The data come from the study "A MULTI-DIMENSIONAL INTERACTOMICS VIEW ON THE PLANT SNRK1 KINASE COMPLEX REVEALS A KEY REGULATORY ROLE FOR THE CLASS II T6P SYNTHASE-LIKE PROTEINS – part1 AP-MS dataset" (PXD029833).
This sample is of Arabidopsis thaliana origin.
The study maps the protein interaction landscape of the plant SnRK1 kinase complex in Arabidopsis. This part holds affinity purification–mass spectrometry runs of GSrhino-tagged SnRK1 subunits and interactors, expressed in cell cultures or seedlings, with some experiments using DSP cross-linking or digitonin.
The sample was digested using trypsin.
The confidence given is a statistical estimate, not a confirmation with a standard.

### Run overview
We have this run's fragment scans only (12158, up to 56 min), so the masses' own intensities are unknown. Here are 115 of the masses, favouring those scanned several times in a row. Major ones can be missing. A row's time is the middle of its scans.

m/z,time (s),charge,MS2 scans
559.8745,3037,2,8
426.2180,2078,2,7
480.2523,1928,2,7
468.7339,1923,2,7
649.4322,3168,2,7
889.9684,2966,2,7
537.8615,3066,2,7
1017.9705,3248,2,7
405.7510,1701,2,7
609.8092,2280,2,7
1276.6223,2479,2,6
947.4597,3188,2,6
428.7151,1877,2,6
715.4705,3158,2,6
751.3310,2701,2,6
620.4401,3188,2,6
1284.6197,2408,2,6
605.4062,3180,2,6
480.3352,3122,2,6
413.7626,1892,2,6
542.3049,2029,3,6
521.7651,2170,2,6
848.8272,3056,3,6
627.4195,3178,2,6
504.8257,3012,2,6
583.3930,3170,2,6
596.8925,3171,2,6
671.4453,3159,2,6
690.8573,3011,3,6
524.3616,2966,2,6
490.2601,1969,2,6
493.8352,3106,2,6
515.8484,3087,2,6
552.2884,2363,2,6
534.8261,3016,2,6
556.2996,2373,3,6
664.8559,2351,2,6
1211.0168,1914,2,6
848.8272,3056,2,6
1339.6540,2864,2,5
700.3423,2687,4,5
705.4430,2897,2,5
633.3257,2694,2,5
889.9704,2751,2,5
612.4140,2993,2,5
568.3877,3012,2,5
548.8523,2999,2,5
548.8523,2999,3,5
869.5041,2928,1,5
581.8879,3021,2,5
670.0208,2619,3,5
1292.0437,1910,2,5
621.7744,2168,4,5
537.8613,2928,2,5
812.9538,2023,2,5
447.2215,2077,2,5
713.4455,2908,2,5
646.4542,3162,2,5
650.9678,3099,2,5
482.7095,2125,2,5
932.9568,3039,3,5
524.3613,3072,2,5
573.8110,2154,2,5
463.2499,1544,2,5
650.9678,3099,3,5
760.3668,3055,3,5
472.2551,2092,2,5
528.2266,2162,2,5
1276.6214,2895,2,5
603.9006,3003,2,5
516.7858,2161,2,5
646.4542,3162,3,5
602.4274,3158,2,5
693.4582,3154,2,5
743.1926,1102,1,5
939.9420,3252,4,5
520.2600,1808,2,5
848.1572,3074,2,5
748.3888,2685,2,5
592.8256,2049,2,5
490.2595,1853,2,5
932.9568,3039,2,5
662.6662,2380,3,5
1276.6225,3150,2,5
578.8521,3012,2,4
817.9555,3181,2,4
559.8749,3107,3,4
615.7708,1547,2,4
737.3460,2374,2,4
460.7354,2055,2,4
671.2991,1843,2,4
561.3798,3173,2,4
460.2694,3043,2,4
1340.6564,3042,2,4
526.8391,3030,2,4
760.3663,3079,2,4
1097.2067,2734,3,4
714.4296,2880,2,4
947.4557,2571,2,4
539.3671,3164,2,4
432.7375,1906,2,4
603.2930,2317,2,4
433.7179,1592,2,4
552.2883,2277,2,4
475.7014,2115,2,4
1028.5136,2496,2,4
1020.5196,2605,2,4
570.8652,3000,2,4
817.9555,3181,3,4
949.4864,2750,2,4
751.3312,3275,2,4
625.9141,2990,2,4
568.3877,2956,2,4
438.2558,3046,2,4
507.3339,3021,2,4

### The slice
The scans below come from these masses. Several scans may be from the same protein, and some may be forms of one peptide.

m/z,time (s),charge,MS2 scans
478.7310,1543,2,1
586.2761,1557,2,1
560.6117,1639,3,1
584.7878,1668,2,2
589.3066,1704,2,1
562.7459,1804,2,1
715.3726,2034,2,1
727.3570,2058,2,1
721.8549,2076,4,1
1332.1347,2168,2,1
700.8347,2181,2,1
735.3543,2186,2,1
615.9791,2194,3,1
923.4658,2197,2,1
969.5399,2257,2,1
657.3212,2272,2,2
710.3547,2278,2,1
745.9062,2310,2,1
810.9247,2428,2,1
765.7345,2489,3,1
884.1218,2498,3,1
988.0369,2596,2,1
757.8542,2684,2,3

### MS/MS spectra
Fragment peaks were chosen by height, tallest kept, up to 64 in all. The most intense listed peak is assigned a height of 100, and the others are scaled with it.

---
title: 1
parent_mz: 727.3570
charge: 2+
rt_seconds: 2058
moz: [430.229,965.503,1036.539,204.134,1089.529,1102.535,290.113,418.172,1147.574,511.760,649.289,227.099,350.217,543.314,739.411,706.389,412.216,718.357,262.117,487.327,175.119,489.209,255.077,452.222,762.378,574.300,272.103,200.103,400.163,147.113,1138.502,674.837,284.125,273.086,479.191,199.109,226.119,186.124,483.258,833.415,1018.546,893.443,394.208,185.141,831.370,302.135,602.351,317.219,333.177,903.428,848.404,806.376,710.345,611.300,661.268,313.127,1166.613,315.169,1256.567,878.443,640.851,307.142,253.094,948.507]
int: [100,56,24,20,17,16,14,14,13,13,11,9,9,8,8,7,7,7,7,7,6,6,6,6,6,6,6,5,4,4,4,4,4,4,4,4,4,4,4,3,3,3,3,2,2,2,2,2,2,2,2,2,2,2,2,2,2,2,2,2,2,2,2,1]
Possible sequences:
1. SW[Oxidation]QAPEHDGLLGK (prob. 0.75)
Labelled peaks: [(147.113, "y1"), (186.124, "y2-H2O"), (200.103, "int(QA)"), (204.134, "y2"), (253.094, "int(HD)"), (262.117, "a2"), (272.103, "b2-H2O"), (290.113, "b2"), (317.219, "y3"), (400.163, "b3-H2O"), (418.172, "b3"), (479.191, "int(PEHD)"), (483.258, "y9++"), (487.327, "y5"), (489.209, "b4"), (602.351, "y6"), (674.837, "y12-H2O++"), (718.357, "prec-H2O++"), (739.411, "y7"), (965.503, "y9"), (1036.539, "y10"), (1147.574, "y11-NH3")]

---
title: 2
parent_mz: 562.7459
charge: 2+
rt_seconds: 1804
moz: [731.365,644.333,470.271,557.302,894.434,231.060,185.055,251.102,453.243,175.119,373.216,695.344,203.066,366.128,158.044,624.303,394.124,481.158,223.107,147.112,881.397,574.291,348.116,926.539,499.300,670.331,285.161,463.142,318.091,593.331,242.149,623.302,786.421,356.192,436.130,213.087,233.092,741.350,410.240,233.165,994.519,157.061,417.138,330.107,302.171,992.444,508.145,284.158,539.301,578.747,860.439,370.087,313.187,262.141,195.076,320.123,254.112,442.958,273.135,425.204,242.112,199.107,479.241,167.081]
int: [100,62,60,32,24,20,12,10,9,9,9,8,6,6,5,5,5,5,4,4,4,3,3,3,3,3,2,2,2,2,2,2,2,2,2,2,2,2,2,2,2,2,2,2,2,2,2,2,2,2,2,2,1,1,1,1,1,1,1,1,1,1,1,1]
Possible sequences:
1. N[Deamidated]DYSSSPPTR (prob. 0.98)
Labelled peaks: [(175.119, "y1"), (199.107, "int(PT)"), (203.066, "a2"), (223.107, "int(YS-CO)"), (231.060, "b2"), (233.092, "int(YS-H2O)"), (251.102, "int(YS)"), (356.192, "y3-NH3"), (366.128, "a3"), (373.216, "y3"), (394.124, "b3"), (453.243, "y4-NH3"), (463.142, "b4-H2O"), (470.271, "y4"), (481.158, "b4"), (557.302, "y5"), (644.333, "y6"), (731.365, "y7"), (894.434, "y8")]

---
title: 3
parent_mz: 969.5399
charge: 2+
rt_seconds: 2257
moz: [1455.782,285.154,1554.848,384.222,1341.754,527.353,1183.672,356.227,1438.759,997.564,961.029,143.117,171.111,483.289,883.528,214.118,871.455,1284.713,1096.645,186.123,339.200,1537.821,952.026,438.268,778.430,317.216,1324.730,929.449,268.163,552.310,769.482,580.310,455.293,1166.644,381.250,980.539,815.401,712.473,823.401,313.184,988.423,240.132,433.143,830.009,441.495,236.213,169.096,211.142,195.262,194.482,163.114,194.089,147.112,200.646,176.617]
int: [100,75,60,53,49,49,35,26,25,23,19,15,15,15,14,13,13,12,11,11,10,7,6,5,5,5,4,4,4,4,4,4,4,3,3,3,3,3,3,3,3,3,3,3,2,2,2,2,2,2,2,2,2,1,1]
Possible sequences:
1. GINVVNGTSVNNGGKPLGIK (prob. 0.99)
Labelled peaks: [(143.117, "a2"), (147.112, "y1"), (171.111, "b2"), (186.123, "int(GK)"), (211.142, "int(PL)"), (214.118, "int(NV)"), (268.163, "int(PLG)"), (285.154, "b3"), (313.184, "int(NVV)"), (317.216, "y3"), (356.227, "a4"), (384.222, "b4"), (455.293, "a5"), (483.289, "b5"), (527.353, "y5"), (580.310, "b6-NH3"), (712.473, "y7"), (769.482, "y8"), (883.528, "y9"), (961.029, "prec-NH3++"), (980.539, "y10-NH3"), (997.564, "y10"), (1096.645, "y11"), (1166.644, "y12-NH3"), (1183.672, "y12"), (1284.713, "y13"), (1438.759, "y15-NH3"), (1455.782, "y15"), (1537.821, "y16-NH3"), (1554.848, "y16")]

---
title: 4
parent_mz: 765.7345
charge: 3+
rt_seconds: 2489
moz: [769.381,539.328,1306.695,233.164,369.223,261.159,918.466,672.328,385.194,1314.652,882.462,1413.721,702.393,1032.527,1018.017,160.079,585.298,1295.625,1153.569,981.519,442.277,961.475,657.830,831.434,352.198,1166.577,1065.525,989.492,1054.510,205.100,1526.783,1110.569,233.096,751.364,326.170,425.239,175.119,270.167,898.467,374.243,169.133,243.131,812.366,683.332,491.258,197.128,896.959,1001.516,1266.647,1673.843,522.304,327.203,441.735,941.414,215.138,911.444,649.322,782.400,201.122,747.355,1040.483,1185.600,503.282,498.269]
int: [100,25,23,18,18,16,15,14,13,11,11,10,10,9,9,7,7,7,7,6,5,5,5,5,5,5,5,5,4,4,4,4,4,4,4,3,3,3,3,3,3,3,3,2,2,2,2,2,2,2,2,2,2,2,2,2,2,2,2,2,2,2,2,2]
Possible sequences:
1. LFLEEDNKPVEVLPSSEPPR (prob. 0.99)
Labelled peaks: [(169.133, "int(PV-CO)"), (175.119, "y1"), (197.128, "int(PV)"), (215.138, "int(LE-CO)"), (233.164, "a2"), (243.131, "int(LE)"), (261.159, "b2"), (326.170, "int(PVE)"), (352.198, "y3-NH3"), (369.223, "y3"), (374.243, "b3"), (385.194, "y7++"), (425.239, "int(PVEV)"), (441.735, "y8++"), (498.269, "y4"), (503.282, "b4"), (585.298, "y5"), (649.322, "b11-NH3++"), (657.830, "b11++"), (672.328, "y6"), (747.355, "b6"), (751.364, "y7-H2O"), (769.381, "y7"), (882.462, "y8"), (896.959, "y16++"), (961.475, "y17++"), (989.492, "b8"), (1018.017, "y18++"), (1110.569, "y10"), (1185.600, "b10"), (1306.695, "y12"), (1314.652, "b11"), (1413.721, "b12")]

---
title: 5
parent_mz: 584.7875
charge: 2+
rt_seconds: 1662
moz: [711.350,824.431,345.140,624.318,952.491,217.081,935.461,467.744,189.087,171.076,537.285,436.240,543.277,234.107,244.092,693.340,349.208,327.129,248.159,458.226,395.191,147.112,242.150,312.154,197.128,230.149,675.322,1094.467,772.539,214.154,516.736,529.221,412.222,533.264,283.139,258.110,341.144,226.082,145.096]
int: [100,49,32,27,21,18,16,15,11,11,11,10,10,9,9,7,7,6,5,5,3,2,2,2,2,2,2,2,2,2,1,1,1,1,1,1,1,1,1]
Possible sequences:
1. TDQLSSTSTTK (prob. 0.99)
Labelled peaks: [(147.112, "y1"), (189.087, "a2"), (214.154, "int(QL-CO)"), (217.081, "b2"), (230.149, "y2-H2O"), (242.150, "int(QL)"), (244.092, "int(DQ)"), (248.159, "y2"), (327.129, "b3-H2O"), (345.140, "b3"), (349.208, "y3"), (436.240, "y4"), (458.226, "b4"), (467.744, "y9-H2O++"), (537.285, "y5"), (624.318, "y6"), (693.340, "y7-H2O"), (711.350, "y7"), (824.431, "y8"), (935.461, "y9-NH3"), (952.491, "y9")]

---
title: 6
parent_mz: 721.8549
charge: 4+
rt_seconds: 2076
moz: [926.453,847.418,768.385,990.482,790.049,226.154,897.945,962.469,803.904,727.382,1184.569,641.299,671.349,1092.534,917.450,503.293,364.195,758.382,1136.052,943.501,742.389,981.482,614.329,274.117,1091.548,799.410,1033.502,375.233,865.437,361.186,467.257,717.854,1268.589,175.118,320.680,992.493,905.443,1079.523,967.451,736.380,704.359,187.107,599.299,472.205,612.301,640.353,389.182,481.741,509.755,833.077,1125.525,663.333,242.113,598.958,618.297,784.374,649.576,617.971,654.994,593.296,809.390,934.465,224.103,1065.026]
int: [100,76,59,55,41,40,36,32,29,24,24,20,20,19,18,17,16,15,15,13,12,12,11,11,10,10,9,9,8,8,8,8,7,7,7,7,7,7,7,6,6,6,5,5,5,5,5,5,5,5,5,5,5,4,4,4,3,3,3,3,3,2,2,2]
Possible sequences:
1. GSFPKPSGFGAGTSAPR[Methyl]PQSNDSHQLSR (prob. 0.85)
Labelled peaks: [(175.118, "y1"), (224.103, "int(PSG-H2O)"), (226.154, "int(PK)"), (242.113, "int(PSG)"), (274.117, "b3-H2O"), (320.680, "y5++"), (361.186, "a4"), (364.195, "y6++"), (375.233, "y3"), (389.182, "b4"), (467.257, "int(PKPSG)"), (481.741, "b10++"), (503.293, "y4"), (598.958, "y16+++"), (614.329, "b6"), (617.971, "y17+++"), (640.353, "y5"), (727.382, "y6"), (758.382, "b8"), (768.385, "y13++"), (790.049, "y23+++"), (803.904, "y14++"), (847.418, "y15++"), (897.945, "y16++"), (905.443, "b9"), (917.450, "y17-H2O++"), (926.453, "y17++"), (962.469, "b10"), (981.482, "y19-H2O++"), (990.482, "y19++"), (1033.502, "b11"), (1079.523, "b22++"), (1092.534, "y21++"), (1136.052, "y22++"), (1184.569, "y23++"), (1268.589, "y11")]

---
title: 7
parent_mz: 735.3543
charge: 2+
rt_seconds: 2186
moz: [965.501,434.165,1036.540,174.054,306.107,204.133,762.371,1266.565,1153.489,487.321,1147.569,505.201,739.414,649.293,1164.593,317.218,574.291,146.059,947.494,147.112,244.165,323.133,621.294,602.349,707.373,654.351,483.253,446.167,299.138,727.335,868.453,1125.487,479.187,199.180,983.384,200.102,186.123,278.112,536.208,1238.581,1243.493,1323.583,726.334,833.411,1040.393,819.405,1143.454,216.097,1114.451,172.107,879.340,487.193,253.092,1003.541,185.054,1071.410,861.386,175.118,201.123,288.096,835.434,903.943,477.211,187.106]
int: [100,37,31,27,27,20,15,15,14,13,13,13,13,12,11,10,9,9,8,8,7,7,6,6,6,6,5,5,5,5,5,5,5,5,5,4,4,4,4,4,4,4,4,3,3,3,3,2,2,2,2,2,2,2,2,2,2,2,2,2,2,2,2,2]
Possible sequences:
1. SW[Dioxidation]QAPEHDGLLGK (prob. 0.90)
Labelled peaks: [(147.112, "y1"), (172.107, "int(QA-CO)"), (186.123, "y2-H2O"), (187.106, "y2-NH3"), (200.102, "int(QA)"), (204.133, "y2"), (253.092, "int(HD)"), (278.112, "a2"), (288.096, "b2-H2O"), (306.107, "b2"), (317.218, "y3"), (434.165, "b3"), (479.187, "int(PEHD)"), (483.253, "y9++"), (487.193, "b4-H2O"), (487.321, "y5"), (505.201, "b4"), (536.208, "int(PEHDG)"), (574.291, "y11-NH3++"), (602.349, "y6"), (649.293, "int(PEHDGL)"), (739.414, "y7"), (868.453, "y8"), (947.494, "y9-H2O"), (965.501, "y9"), (983.384, "b8"), (1036.540, "y10"), (1040.393, "b9"), (1125.487, "a10"), (1147.569, "y11-NH3"), (1153.489, "b10"), (1164.593, "y11"), (1238.581, "a11"), (1266.565, "b11"), (1323.583, "b12")]

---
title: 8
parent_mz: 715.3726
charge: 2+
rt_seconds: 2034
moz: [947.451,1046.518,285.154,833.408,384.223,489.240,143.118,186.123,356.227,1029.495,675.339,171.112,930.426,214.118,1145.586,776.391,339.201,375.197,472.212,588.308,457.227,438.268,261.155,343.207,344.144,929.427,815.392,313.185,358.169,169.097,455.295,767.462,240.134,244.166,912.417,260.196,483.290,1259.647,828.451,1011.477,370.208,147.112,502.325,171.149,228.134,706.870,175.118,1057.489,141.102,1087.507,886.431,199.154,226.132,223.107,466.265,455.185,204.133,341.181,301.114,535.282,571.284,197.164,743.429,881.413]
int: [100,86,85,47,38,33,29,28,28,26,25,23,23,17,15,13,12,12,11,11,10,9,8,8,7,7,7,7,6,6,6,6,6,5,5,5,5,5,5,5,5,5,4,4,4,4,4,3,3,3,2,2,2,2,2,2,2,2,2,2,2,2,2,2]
Relative to scan 3, the neutral mass is about 508.33 Da lighter. Recurring here: scan 3's b2, b3, b4, b5 and y1. Shifted by that mass: scan 3's y7 to 204.133 (y2 here), y8 to 261.155 (y3 here), y9 to 375.197 (y4 here), y10 to 489.240 (y5 here), y11 to 588.308 (y6 here).
Possible sequences:
1. GINVVNGTSVNNGGK (prob. 0.99)
Labelled peaks: [(143.118, "a2"), (147.112, "y1"), (171.112, "b2"), (186.123, "y2-H2O"), (204.133, "y2"), (214.118, "int(NV)"), (228.134, "int(IN)"), (261.155, "y3"), (285.154, "b3"), (313.185, "int(NVV)"), (356.227, "a4"), (358.169, "y4-NH3"), (370.208, "int(VVNG)"), (375.197, "y4"), (384.223, "b4"), (455.295, "a5"), (466.265, "b5-NH3"), (472.212, "y5-NH3"), (483.290, "b5"), (489.240, "y5"), (571.284, "y6-NH3"), (588.308, "y6"), (675.339, "y7"), (776.391, "y8"), (815.392, "y9-H2O"), (833.408, "y9"), (930.426, "y10-NH3"), (947.451, "y10"), (1029.495, "y11-NH3"), (1046.518, "y11"), (1145.586, "y12")]

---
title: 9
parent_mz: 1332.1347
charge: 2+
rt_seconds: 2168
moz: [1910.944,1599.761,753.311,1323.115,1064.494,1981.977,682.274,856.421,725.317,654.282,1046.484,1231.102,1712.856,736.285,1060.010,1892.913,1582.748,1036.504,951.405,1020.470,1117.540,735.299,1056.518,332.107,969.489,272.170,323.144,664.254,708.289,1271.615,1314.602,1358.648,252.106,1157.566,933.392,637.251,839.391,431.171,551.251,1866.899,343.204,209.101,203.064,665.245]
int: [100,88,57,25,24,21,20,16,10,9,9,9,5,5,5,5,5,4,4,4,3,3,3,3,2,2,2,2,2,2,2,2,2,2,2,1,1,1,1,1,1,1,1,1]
Possible sequences:
1. SDEVNHAPTIPGSSNTSLPSQSNAPR (prob. 0.99)
Labelled peaks: [(203.064, "b2"), (209.101, "int(HA)"), (252.106, "int(NH)"), (272.170, "y2"), (323.144, "int(NHA)"), (332.107, "b3"), (343.204, "y3"), (431.171, "b4"), (654.282, "a6"), (664.254, "b6-H2O"), (665.245, "b6-NH3"), (682.274, "b6"), (725.317, "a7"), (735.299, "b7-H2O"), (736.285, "b7-NH3"), (753.311, "b7"), (839.391, "y8-NH3"), (856.421, "y8"), (933.392, "b9-H2O"), (951.405, "b9"), (969.489, "y9"), (1036.504, "a10"), (1046.484, "b10-H2O"), (1056.518, "y10"), (1060.010, "y21++"), (1064.494, "b10"), (1157.566, "y23-H2O++"), (1231.102, "y24++"), (1271.615, "y12"), (1323.115, "prec-H2O++"), (1358.648, "y13"), (1582.748, "y16-NH3"), (1599.761, "y16"), (1712.856, "y17"), (1892.913, "y19-H2O"), (1910.944, "y19"), (1981.977, "y20")]

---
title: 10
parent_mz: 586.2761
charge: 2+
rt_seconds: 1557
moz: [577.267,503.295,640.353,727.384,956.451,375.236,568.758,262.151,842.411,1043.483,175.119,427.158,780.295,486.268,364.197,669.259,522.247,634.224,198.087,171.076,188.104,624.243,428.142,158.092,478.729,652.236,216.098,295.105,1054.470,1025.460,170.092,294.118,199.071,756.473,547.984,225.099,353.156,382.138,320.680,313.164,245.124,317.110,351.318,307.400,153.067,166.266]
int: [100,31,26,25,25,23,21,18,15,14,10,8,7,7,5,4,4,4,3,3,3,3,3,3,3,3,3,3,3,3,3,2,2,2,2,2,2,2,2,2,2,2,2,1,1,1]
Compared with scan 6, the neutral mass is about 1712.85 Da lighter. The peaks in common include that scan's y1, y3, y4, y5, y5++, y6 and y6++.
Possible sequences:
1. QSNDSHQLSR (prob. 0.99)
Labelled peaks: [(158.092, "y1-NH3"), (175.119, "y1"), (188.104, "a2"), (198.087, "b2-H2O"), (199.071, "b2-NH3"), (216.098, "b2"), (225.099, "int(SH)"), (245.124, "y2-NH3"), (262.151, "y2"), (317.110, "int(SND)"), (320.680, "y5++"), (353.156, "int(SHQ)"), (364.197, "y6++"), (375.236, "y3"), (427.158, "b4-H2O"), (428.142, "b4-NH3"), (478.729, "y8++"), (486.268, "y4-NH3"), (503.295, "y4"), (522.247, "y9++"), (577.267, "prec-H2O++"), (640.353, "y5"), (652.236, "b6-NH3"), (669.259, "b6"), (727.384, "y6"), (780.295, "b7-NH3"), (842.411, "y7"), (956.451, "y8"), (1043.483, "y9")]

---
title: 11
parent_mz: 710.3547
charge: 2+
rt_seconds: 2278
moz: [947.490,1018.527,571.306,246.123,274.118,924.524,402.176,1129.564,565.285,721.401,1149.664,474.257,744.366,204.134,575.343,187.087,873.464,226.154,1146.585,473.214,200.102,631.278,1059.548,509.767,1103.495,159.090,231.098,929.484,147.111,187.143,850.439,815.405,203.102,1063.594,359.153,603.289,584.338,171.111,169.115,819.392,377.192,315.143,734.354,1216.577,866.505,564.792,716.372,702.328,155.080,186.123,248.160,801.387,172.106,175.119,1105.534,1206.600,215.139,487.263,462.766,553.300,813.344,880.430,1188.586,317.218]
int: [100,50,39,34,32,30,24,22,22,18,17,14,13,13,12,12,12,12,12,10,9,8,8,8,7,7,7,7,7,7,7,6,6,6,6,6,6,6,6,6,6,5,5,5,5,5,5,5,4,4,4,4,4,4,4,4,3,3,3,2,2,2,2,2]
Relative to scan 7, this peptide measures about 50.00 Da lighter. Recurring here: scan 7's y1, y2 and y3. Moved by the same mass: scan 7's b10 to 1103.495, b11 to 1216.577.
Possible sequences:
1. SWQAPEHD[Dehydrated]GLLGK (prob. 0.85)
Labelled peaks: [(147.111, "y1"), (159.090, "Imm-W"), (171.111, "int(GL)"), (172.106, "int(QA-CO)"), (186.123, "y2-H2O"), (200.102, "int(QA)"), (204.134, "y2"), (246.123, "a2"), (274.118, "b2"), (315.143, "int(WQ)"), (317.218, "y3"), (402.176, "b3"), (473.214, "b4"), (509.767, "y10++"), (564.792, "y11-H2O++"), (565.285, "y11-NH3++"), (584.338, "y6"), (631.278, "int(PEHD[Dehydrated]GL)"), (721.401, "y7"), (850.439, "y8"), (929.484, "y9-H2O"), (947.490, "y9"), (1018.527, "y10"), (1103.495, "b10"), (1129.564, "y11-NH3"), (1146.585, "y11"), (1216.577, "b11")]

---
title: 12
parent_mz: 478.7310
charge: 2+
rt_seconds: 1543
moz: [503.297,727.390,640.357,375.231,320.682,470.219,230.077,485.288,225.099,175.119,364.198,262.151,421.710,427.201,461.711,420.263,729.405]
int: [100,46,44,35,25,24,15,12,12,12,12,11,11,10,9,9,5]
Compared with scan 10, this peptide measures about 215.09 Da lighter. Shared peaks include scan 10's y1, y2, y3, y4, y5, y5++, y6 and y6++.
Possible sequences:
1. NDSHQLSR (prob. 0.99)
Labelled peaks: [(175.119, "y1"), (225.099, "int(SH)"), (230.077, "b2"), (262.151, "y2"), (320.682, "y5++"), (364.198, "y6++"), (375.231, "y3"), (421.710, "y7++"), (470.219, "prec-NH3++"), (485.288, "y4-H2O"), (503.297, "y4"), (640.357, "y5"), (727.390, "y6")]

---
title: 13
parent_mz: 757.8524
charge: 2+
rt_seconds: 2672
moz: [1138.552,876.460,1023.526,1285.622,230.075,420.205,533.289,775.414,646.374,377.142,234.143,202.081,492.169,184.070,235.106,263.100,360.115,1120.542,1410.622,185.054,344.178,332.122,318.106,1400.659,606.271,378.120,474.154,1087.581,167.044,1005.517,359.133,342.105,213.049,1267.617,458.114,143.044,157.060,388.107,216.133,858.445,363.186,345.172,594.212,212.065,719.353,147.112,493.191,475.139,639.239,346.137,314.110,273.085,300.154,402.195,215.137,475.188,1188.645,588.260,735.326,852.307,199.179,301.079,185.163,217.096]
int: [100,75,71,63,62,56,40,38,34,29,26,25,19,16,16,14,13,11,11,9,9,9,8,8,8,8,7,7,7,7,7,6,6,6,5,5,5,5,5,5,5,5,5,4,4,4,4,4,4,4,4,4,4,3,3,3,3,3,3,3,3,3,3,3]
Possible sequences:
1. NDFDFTELLGESK (prob. 0.99)
Labelled peaks: [(147.112, "y1"), (202.081, "a2"), (212.065, "b2-H2O"), (213.049, "b2-NH3"), (216.133, "y2-H2O"), (230.075, "b2"), (234.143, "y2"), (235.106, "int(DF-CO)"), (263.100, "int(DF)"), (300.154, "int(LGE)"), (344.178, "int(TEL)"), (345.172, "y3-H2O"), (359.133, "b3-H2O"), (360.115, "b3-NH3"), (363.186, "y3"), (377.142, "b3"), (402.195, "y4-H2O"), (420.205, "y4"), (474.154, "b4-H2O"), (475.139, "b4-NH3"), (492.169, "b4"), (493.191, "int(DFTE)"), (533.289, "y5"), (639.239, "b5"), (646.374, "y6"), (775.414, "y7"), (858.445, "y8-H2O"), (876.460, "y8"), (1005.517, "y9-H2O"), (1023.526, "y9"), (1120.542, "y10-H2O"), (1138.552, "y10"), (1267.617, "y11-H2O"), (1285.622, "y11"), (1400.659, "y12")]

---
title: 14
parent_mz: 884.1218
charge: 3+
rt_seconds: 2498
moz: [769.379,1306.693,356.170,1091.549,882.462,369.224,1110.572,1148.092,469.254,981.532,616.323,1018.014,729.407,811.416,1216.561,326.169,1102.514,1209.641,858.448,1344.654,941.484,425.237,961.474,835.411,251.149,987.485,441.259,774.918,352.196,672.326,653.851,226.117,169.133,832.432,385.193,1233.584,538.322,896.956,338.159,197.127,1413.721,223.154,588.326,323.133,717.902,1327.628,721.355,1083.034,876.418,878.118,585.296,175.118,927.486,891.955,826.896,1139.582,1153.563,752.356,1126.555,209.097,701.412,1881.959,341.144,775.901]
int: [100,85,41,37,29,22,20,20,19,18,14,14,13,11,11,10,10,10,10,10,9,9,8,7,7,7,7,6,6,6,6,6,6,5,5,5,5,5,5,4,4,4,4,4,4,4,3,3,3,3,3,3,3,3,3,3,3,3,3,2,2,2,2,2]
Compared with scan 4, this peptide measures about 355.16 Da heavier. Shared peaks include scan 4's y7, y7++, y8, y10, y12, y16++, y17++ and y18++. Moved by the same mass: scan 4's b2 to 616.323 (b5 here), b3 to 729.407 (b6 here), b4 to 858.448 (b7 here), b6 to 1102.514 (b9 here), b8 to 1344.654 (b11 here).
Possible sequences:
1. FAHLFLEEDNKPVEVLPSSEPPR (prob. 0.99)
Labelled peaks: [(169.133, "int(PV-CO)"), (175.118, "y1"), (197.127, "int(PV)"), (223.154, "int(HL-CO)"), (251.149, "int(HL)"), (326.169, "int(PVE)"), (338.159, "b3-H2O"), (352.196, "y3-NH3"), (356.170, "b3"), (369.224, "y3"), (385.193, "y7++"), (425.237, "int(PVEV)"), (441.259, "a4"), (469.254, "b4"), (538.322, "int(PVEVL)"), (585.296, "y5"), (588.326, "a5"), (616.323, "b5"), (653.851, "y12++"), (672.326, "y6"), (701.412, "a6"), (717.902, "y13++"), (721.355, "b12++"), (729.407, "b6"), (752.356, "y7-NH3"), (769.379, "y7"), (774.918, "y14++"), (811.416, "y21+++"), (826.896, "b14-NH3++"), (832.432, "y15++"), (835.411, "b14++"), (858.448, "b7"), (878.118, "prec-H2O+++"), (882.462, "y8"), (896.956, "y16++"), (941.484, "b16++"), (961.474, "y17++"), (981.532, "y9"), (987.485, "b8"), (1018.014, "y18++"), (1083.034, "y19-NH3++"), (1091.549, "y19++"), (1102.514, "b9"), (1110.572, "y10"), (1139.582, "y20-NH3++"), (1148.092, "y20++"), (1209.641, "y11"), (1216.561, "b10"), (1306.693, "y12"), (1327.628, "b11-NH3"), (1344.654, "b11"), (1881.959, "b16")]

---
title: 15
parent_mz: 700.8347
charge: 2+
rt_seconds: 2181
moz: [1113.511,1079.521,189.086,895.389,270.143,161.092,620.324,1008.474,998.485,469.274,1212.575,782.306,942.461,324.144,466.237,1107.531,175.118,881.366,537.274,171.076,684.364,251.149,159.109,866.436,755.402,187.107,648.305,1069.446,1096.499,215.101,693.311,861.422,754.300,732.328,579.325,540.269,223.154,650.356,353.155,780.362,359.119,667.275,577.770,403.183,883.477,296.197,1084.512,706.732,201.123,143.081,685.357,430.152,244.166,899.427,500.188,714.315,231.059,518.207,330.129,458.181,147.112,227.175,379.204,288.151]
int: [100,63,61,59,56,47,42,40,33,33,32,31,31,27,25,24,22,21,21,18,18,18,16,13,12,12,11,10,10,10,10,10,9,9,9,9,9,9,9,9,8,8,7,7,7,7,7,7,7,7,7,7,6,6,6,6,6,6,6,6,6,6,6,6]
Possible sequences:
1. TSVDDQASQHLLS (prob. 0.99)
Labelled peaks: [(161.092, "a2"), (171.076, "b2-H2O"), (187.107, "int(SV)"), (189.086, "b2"), (201.123, "y2-H2O"), (215.101, "int(VD)"), (223.154, "int(HL-CO)"), (227.175, "int(LL)"), (231.059, "int(DD)"), (251.149, "int(HL)"), (270.143, "b3-H2O"), (288.151, "b3"), (330.129, "int(VDD)"), (353.155, "int(SQH)"), (359.119, "int(DDQ)"), (379.204, "int(QHL)"), (403.183, "b4"), (430.152, "int(DDQA)"), (466.237, "int(SQHL)"), (469.274, "y4"), (518.207, "b5"), (579.325, "y5-H2O"), (684.364, "y6"), (755.402, "y7"), (866.436, "y8-NH3"), (998.485, "y9"), (1069.446, "b10"), (1113.511, "y10"), (1212.575, "y11")]

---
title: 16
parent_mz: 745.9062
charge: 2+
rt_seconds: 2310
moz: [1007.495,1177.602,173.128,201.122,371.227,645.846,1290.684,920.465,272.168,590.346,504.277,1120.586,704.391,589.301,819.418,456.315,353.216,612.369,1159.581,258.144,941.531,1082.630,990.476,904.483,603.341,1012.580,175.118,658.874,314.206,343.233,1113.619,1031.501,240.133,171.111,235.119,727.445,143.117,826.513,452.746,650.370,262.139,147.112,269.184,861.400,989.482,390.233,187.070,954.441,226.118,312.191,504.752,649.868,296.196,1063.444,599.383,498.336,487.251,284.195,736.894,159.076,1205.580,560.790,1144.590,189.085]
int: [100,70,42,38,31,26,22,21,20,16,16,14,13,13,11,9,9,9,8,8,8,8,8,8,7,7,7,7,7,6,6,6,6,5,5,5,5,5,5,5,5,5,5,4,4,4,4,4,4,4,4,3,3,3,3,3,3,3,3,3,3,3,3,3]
Possible sequences:
1. SLLGISTDTVNKDK (prob. 0.99)
Labelled peaks: [(143.117, "int(LG-CO)"), (147.112, "y1"), (171.111, "int(LG)"), (173.128, "a2"), (189.085, "int(ST)"), (201.122, "b2"), (240.133, "int(GIS-H2O)"), (258.144, "int(GIS)"), (262.139, "y2"), (284.195, "int(LLG)"), (296.196, "b3-H2O"), (314.206, "b3"), (343.233, "a4"), (353.216, "b4-H2O"), (371.227, "b4"), (390.233, "y3"), (487.251, "y4-NH3"), (504.277, "y4"), (560.790, "y10++"), (589.301, "y11++"), (603.341, "y5"), (645.846, "y12++"), (704.391, "y6"), (736.894, "prec-H2O++"), (819.418, "y7"), (920.465, "y8"), (989.482, "y9-H2O"), (990.476, "y9-NH3"), (1007.495, "y9"), (1120.586, "y10"), (1159.581, "y11-H2O"), (1177.602, "y11"), (1290.684, "y12")]

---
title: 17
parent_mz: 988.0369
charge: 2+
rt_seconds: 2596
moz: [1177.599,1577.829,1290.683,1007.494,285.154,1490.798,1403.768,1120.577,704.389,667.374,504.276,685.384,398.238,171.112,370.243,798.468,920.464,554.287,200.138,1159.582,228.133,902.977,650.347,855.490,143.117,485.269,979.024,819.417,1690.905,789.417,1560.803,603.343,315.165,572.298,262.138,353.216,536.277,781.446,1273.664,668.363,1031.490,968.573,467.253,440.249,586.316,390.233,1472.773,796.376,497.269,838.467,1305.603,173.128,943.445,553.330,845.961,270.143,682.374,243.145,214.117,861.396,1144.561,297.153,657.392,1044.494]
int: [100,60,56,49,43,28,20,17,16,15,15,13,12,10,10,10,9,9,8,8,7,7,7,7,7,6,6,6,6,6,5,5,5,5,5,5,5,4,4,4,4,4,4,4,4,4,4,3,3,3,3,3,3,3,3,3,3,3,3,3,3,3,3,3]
Relative to scan 16, this peptide measures about 484.26 Da heavier. Recurring here: scan 16's y5, y6, y7, y8, y9, y10, y11 and y12. Moved by the same mass: scan 16's b2 to 685.384 (b7 here), b3 to 798.468 (b8 here), b4 to 855.490 (b9 here).
Possible sequences:
1. AVNISSLLGISTDTVNKDK (prob. 0.99)
Labelled peaks: [(143.117, "a2"), (171.112, "b2"), (200.138, "int(NI-CO)"), (214.117, "int(VN)"), (228.133, "int(NI)"), (243.145, "int(NK)"), (262.138, "y2"), (285.154, "b3"), (297.153, "int(NIS-H2O)"), (315.165, "int(NIS)"), (370.243, "a4"), (390.233, "y3"), (398.238, "b4"), (485.269, "b5"), (504.276, "y4"), (554.287, "b6-H2O"), (572.298, "b6"), (586.316, "y5-NH3"), (603.343, "y5"), (657.392, "a7"), (667.374, "b7-H2O"), (668.363, "b7-NH3"), (685.384, "b7"), (704.389, "y6"), (781.446, "b8-NH3"), (789.417, "y15++"), (798.468, "b8"), (819.417, "y7"), (838.467, "b9-NH3"), (845.961, "y16++"), (855.490, "b9"), (902.977, "y17++"), (920.464, "y8"), (968.573, "b10"), (979.024, "prec-H2O++"), (1007.494, "y9"), (1120.577, "y10"), (1159.582, "y11-H2O"), (1177.599, "y11"), (1273.664, "y12-NH3"), (1290.683, "y12"), (1403.768, "y13"), (1490.798, "y14"), (1560.803, "y15-NH3"), (1577.829, "y15"), (1690.905, "y16")]

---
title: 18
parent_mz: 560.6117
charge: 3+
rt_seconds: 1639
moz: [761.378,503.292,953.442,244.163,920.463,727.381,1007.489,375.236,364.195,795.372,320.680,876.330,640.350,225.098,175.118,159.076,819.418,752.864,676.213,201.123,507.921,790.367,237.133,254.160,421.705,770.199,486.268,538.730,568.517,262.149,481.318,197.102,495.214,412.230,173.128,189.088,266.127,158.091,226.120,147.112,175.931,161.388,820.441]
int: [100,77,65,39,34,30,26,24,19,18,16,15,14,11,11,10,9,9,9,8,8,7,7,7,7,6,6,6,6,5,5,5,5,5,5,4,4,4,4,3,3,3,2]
Compared with scan 10, the neutral mass is about 508.28 Da heavier. The peaks in common include that scan's y1, y2, y3, y4, y5, y5++, y6 and y6++.
Possible sequences:
1. SAPRPQSNDSHQLSR (prob. 0.99)
Labelled peaks: [(158.091, "y1-NH3"), (159.076, "b2"), (173.128, "int(LS-CO)"), (175.118, "y1"), (197.102, "int(SH-CO)"), (201.123, "int(LS)"), (225.098, "int(SH)"), (226.120, "int(PQ)"), (254.160, "int(PR)"), (262.149, "y2"), (320.680, "y5++"), (364.195, "y6++"), (375.236, "y3"), (412.230, "b4"), (421.705, "y7++"), (486.268, "y4-NH3"), (503.292, "y4"), (507.921, "y13+++"), (640.350, "y5"), (727.381, "y6"), (752.864, "y13-NH3++"), (761.378, "y13++"), (953.442, "b9")]

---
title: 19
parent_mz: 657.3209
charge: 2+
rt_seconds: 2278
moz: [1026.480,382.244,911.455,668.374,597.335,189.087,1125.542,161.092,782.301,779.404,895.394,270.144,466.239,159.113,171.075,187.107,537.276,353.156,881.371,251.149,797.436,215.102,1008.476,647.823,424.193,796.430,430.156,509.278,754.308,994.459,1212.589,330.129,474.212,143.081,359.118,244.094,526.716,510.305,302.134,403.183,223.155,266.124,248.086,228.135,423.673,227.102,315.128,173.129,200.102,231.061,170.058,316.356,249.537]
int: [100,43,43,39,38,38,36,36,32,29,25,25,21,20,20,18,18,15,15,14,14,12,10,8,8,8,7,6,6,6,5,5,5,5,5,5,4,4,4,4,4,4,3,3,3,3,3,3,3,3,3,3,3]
Against scan 15, this peptide measures about 87.03 Da lighter. Recurring here: scan 15's b2 and b4. Shifted by that mass: scan 15's y4 to 382.244 (y3 here), y6 to 597.335 (y5 here), y7 to 668.374 (y6 here), y9 to 911.455 (y8 here), y10 to 1026.480 (y9 here).
Possible sequences:
1. TSVDDQASQHLL (prob. 0.99)
Labelled peaks: [(159.113, "int(SV-CO)"), (161.092, "a2"), (171.075, "b2-H2O"), (187.107, "int(SV)"), (189.087, "b2"), (200.102, "int(QA)"), (215.102, "int(VD)"), (223.155, "int(HL-CO)"), (231.061, "int(DD)"), (244.094, "int(DQ)"), (251.149, "int(HL)"), (266.124, "int(QH)"), (270.144, "b3-H2O"), (302.134, "int(SVD)"), (315.128, "int(DQA)"), (330.129, "int(VDD)"), (353.156, "int(SQH)"), (359.118, "int(DDQ)"), (382.244, "y3"), (403.183, "b4"), (424.193, "int(ASQH)"), (430.156, "int(DDQA)"), (466.239, "int(SQHL)"), (510.305, "y4"), (526.716, "b10-NH3++"), (597.335, "y5"), (668.374, "y6"), (779.404, "y7-NH3"), (796.430, "y7"), (911.455, "y8"), (1008.476, "y9-H2O"), (1026.480, "y9"), (1125.542, "y10"), (1212.589, "y11")]

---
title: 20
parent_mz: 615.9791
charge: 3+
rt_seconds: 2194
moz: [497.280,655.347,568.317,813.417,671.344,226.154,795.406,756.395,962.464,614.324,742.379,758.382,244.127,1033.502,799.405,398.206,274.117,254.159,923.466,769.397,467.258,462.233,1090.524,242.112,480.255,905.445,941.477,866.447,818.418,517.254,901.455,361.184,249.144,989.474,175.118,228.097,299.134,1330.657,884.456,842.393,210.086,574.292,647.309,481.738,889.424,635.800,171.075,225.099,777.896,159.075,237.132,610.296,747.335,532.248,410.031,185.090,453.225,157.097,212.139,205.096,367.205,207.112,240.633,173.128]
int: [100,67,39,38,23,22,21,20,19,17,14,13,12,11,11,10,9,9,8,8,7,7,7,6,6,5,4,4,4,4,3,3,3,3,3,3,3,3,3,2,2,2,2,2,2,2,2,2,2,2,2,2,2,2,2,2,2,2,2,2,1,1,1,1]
Against scan 6, the neutral mass is about 1038.48 Da lighter. Recurring here: scan 6's b6, b8, b9, b10, b10++ and b11. Moved by the same mass, divided by the ion's charge: that scan's y13++ to 249.144 (y4++ here).
Possible sequences:
1. GSFPKPSGFGAGTSAPRPQ (prob. 0.99)
Labelled peaks: [(157.097, "int(PS-CO)"), (159.075, "int(GT)"), (185.090, "int(PS)"), (205.096, "int(GF)"), (226.154, "int(PK)"), (240.633, "y4-NH3++"), (242.112, "int(PSG)"), (244.127, "y2"), (249.144, "y4++"), (254.159, "int(PR)"), (274.117, "b3-H2O"), (398.206, "y8-H2O++"), (453.225, "b9++"), (462.233, "y10-H2O++"), (467.258, "int(PKPSG)"), (480.255, "y4-NH3"), (481.738, "b10++"), (497.280, "y4"), (517.254, "b11++"), (568.317, "y5"), (610.296, "prec-NH3+++"), (614.324, "b6"), (655.347, "y6"), (756.395, "y7"), (758.382, "b8"), (777.896, "y16++"), (795.406, "y8-H2O"), (813.417, "y8"), (866.447, "y9-H2O"), (884.456, "y9"), (905.445, "b9"), (923.466, "y10-H2O"), (941.477, "y10"), (962.464, "b10"), (1033.502, "b11"), (1090.524, "b12")]

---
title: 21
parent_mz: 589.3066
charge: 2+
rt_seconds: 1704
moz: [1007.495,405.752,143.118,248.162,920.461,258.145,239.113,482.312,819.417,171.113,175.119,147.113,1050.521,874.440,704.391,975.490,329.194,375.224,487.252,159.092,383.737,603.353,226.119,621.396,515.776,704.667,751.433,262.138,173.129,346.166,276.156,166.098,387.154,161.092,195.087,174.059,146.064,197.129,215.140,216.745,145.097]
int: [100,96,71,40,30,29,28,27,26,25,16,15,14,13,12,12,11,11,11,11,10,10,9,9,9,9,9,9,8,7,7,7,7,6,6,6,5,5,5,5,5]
Against scan 16, this peptide measures about 313.20 Da lighter. The peaks in common include that scan's y1, y2, y5, y6, y7, y8 and y9.
Possible sequences:
1. GISTDTVNKDK (prob. 0.99)
Labelled peaks: [(143.118, "a2"), (147.113, "y1"), (171.113, "b2"), (258.145, "b3"), (262.138, "y2"), (487.252, "y4-NH3"), (603.353, "y5"), (704.391, "y6"), (819.417, "y7"), (920.461, "y8"), (1007.495, "y9")]

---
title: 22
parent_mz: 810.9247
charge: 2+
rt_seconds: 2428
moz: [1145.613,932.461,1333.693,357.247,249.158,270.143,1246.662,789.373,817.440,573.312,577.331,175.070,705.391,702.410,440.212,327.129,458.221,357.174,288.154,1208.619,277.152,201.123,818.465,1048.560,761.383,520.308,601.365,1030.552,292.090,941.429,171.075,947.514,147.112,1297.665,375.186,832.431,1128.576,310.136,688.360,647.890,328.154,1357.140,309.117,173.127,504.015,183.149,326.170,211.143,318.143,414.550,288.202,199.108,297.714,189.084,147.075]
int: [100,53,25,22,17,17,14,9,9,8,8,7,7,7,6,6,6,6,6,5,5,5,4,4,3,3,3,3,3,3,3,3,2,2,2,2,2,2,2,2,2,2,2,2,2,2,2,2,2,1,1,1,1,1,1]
Possible sequences:
1. SSISTPTEIQGYPIK (prob. 0.99)
Labelled peaks: [(147.075, "a2"), (147.112, "y1"), (171.075, "int(ST-H2O)"), (173.127, "int(SI-CO)"), (175.070, "b2"), (183.149, "int(PI-CO)"), (189.084, "int(ST)"), (199.108, "int(TP)"), (201.123, "int(SI)"), (211.143, "int(PI)"), (270.143, "b3-H2O"), (288.154, "b3"), (318.143, "int(GYP)"), (357.174, "b4-H2O"), (357.247, "y3"), (375.186, "b4"), (458.221, "b5-H2O"), (520.308, "y4"), (573.312, "y10++"), (577.331, "y5"), (688.360, "y6-NH3"), (705.391, "y6"), (818.465, "y7"), (947.514, "y8"), (1030.552, "y9-H2O"), (1048.560, "y9"), (1145.613, "y10"), (1246.662, "y11"), (1333.693, "y12")]

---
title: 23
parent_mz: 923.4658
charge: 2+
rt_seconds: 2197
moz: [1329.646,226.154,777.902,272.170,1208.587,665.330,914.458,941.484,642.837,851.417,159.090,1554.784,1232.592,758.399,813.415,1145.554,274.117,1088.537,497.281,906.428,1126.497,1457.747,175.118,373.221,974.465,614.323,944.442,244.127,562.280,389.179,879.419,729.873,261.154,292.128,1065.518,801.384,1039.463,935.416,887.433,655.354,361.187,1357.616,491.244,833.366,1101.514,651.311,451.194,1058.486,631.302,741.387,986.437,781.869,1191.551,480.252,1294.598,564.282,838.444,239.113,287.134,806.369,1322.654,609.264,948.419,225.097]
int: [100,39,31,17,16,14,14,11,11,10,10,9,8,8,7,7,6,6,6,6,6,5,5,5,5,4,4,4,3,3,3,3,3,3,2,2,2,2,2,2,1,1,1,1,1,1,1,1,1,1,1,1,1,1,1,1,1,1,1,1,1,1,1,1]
Same neutral mass as scan 20, in a different charge state and at about the same time. Shared peaks include that scan's b6, y2, y4, y6, y8, y10 and y16++.
Possible sequences:
1. GSFPKPSGFGAGTSAPRPQ (prob. 0.99)
Labelled peaks: [(226.154, "int(PK)"), (244.127, "y2"), (274.117, "b3-H2O"), (287.134, "int(GAGT)"), (292.128, "b3"), (361.187, "a4"), (373.221, "int(FPK)"), (389.179, "b4"), (480.252, "y4-NH3"), (497.281, "y4"), (564.282, "y12-H2O++"), (614.323, "b6"), (631.302, "b14-NH3++"), (655.354, "y6"), (665.330, "y14++"), (777.902, "y16++"), (813.415, "y8"), (851.417, "y17++"), (887.433, "b9-H2O"), (914.458, "prec-H2O++"), (941.484, "y10"), (944.442, "b10-H2O"), (1088.537, "y11"), (1145.554, "y12"), (1191.551, "b13"), (1232.592, "y13"), (1329.646, "y14"), (1457.747, "y15"), (1554.784, "y16")]

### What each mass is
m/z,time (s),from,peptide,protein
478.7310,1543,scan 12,NDSHQLSR,CBE1
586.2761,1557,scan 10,QSNDSHQLSR,CBE1
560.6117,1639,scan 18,SAPRPQSNDSHQLSR,CBE1
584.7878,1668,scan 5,TDQLSSTSTTK,CBE1
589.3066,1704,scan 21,GISTDTVNKDK,CBE1
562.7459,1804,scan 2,N[Deamidated]DYSSSPPTR,CBE1
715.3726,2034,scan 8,GINVVNGTSVNNGGK,CBE1
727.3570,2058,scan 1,SW[Oxidation]QAPEHDGLLGK (uncertain),"CBE1, if the peptide is right"
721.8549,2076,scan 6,GSFPKPSGFGAGTSAPR[Methyl]PQSNDSHQLSR,CBE1
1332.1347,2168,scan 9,SDEVNHAPTIPGSSNTSLPSQSNAPR,CBE1
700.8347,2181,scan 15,TSVDDQASQHLLS,CBE1
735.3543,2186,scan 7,SW[Dioxidation]QAPEHDGLLGK,CBE1
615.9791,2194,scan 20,GSFPKPSGFGAGTSAPRPQ,CBE1
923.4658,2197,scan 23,GSFPKPSGFGAGTSAPRPQ,CBE1
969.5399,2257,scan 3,GINVVNGTSVNNGGKPLGIK,CBE1
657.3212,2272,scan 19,TSVDDQASQHLL,CBE1
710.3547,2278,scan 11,SWQAPEHD[Dehydrated]GLLGK,CBE1
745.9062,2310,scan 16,SLLGISTDTVNKDK,CBE1
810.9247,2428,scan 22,SSISTPTEIQGYPIK,CBE1
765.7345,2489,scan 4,LFLEEDNKPVEVLPSSEPPR,CBE1
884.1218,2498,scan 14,FAHLFLEEDNKPVEVLPSSEPPR,CBE1
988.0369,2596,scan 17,AVNISSLLGISTDTVNKDK,CBE1
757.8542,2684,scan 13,NDFDFTELLGESK,CBE1

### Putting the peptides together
- Scans 2, 3, 4, 5, 6, 7, 8, 9, 10, 11, 12, 13, 14, 15, 16, 17, 18, 19, 20, 21, 22 and 23: 20 peptides of Chorismate synthase (CBE1, Q56YR0). These scans cover residues 84-93, 141-181, 256-268, 277-302, 338-357, 381-399, 405-419, 483-505, 542-552 and 602-614 of its 991 residues. Scan 1 may belong here too.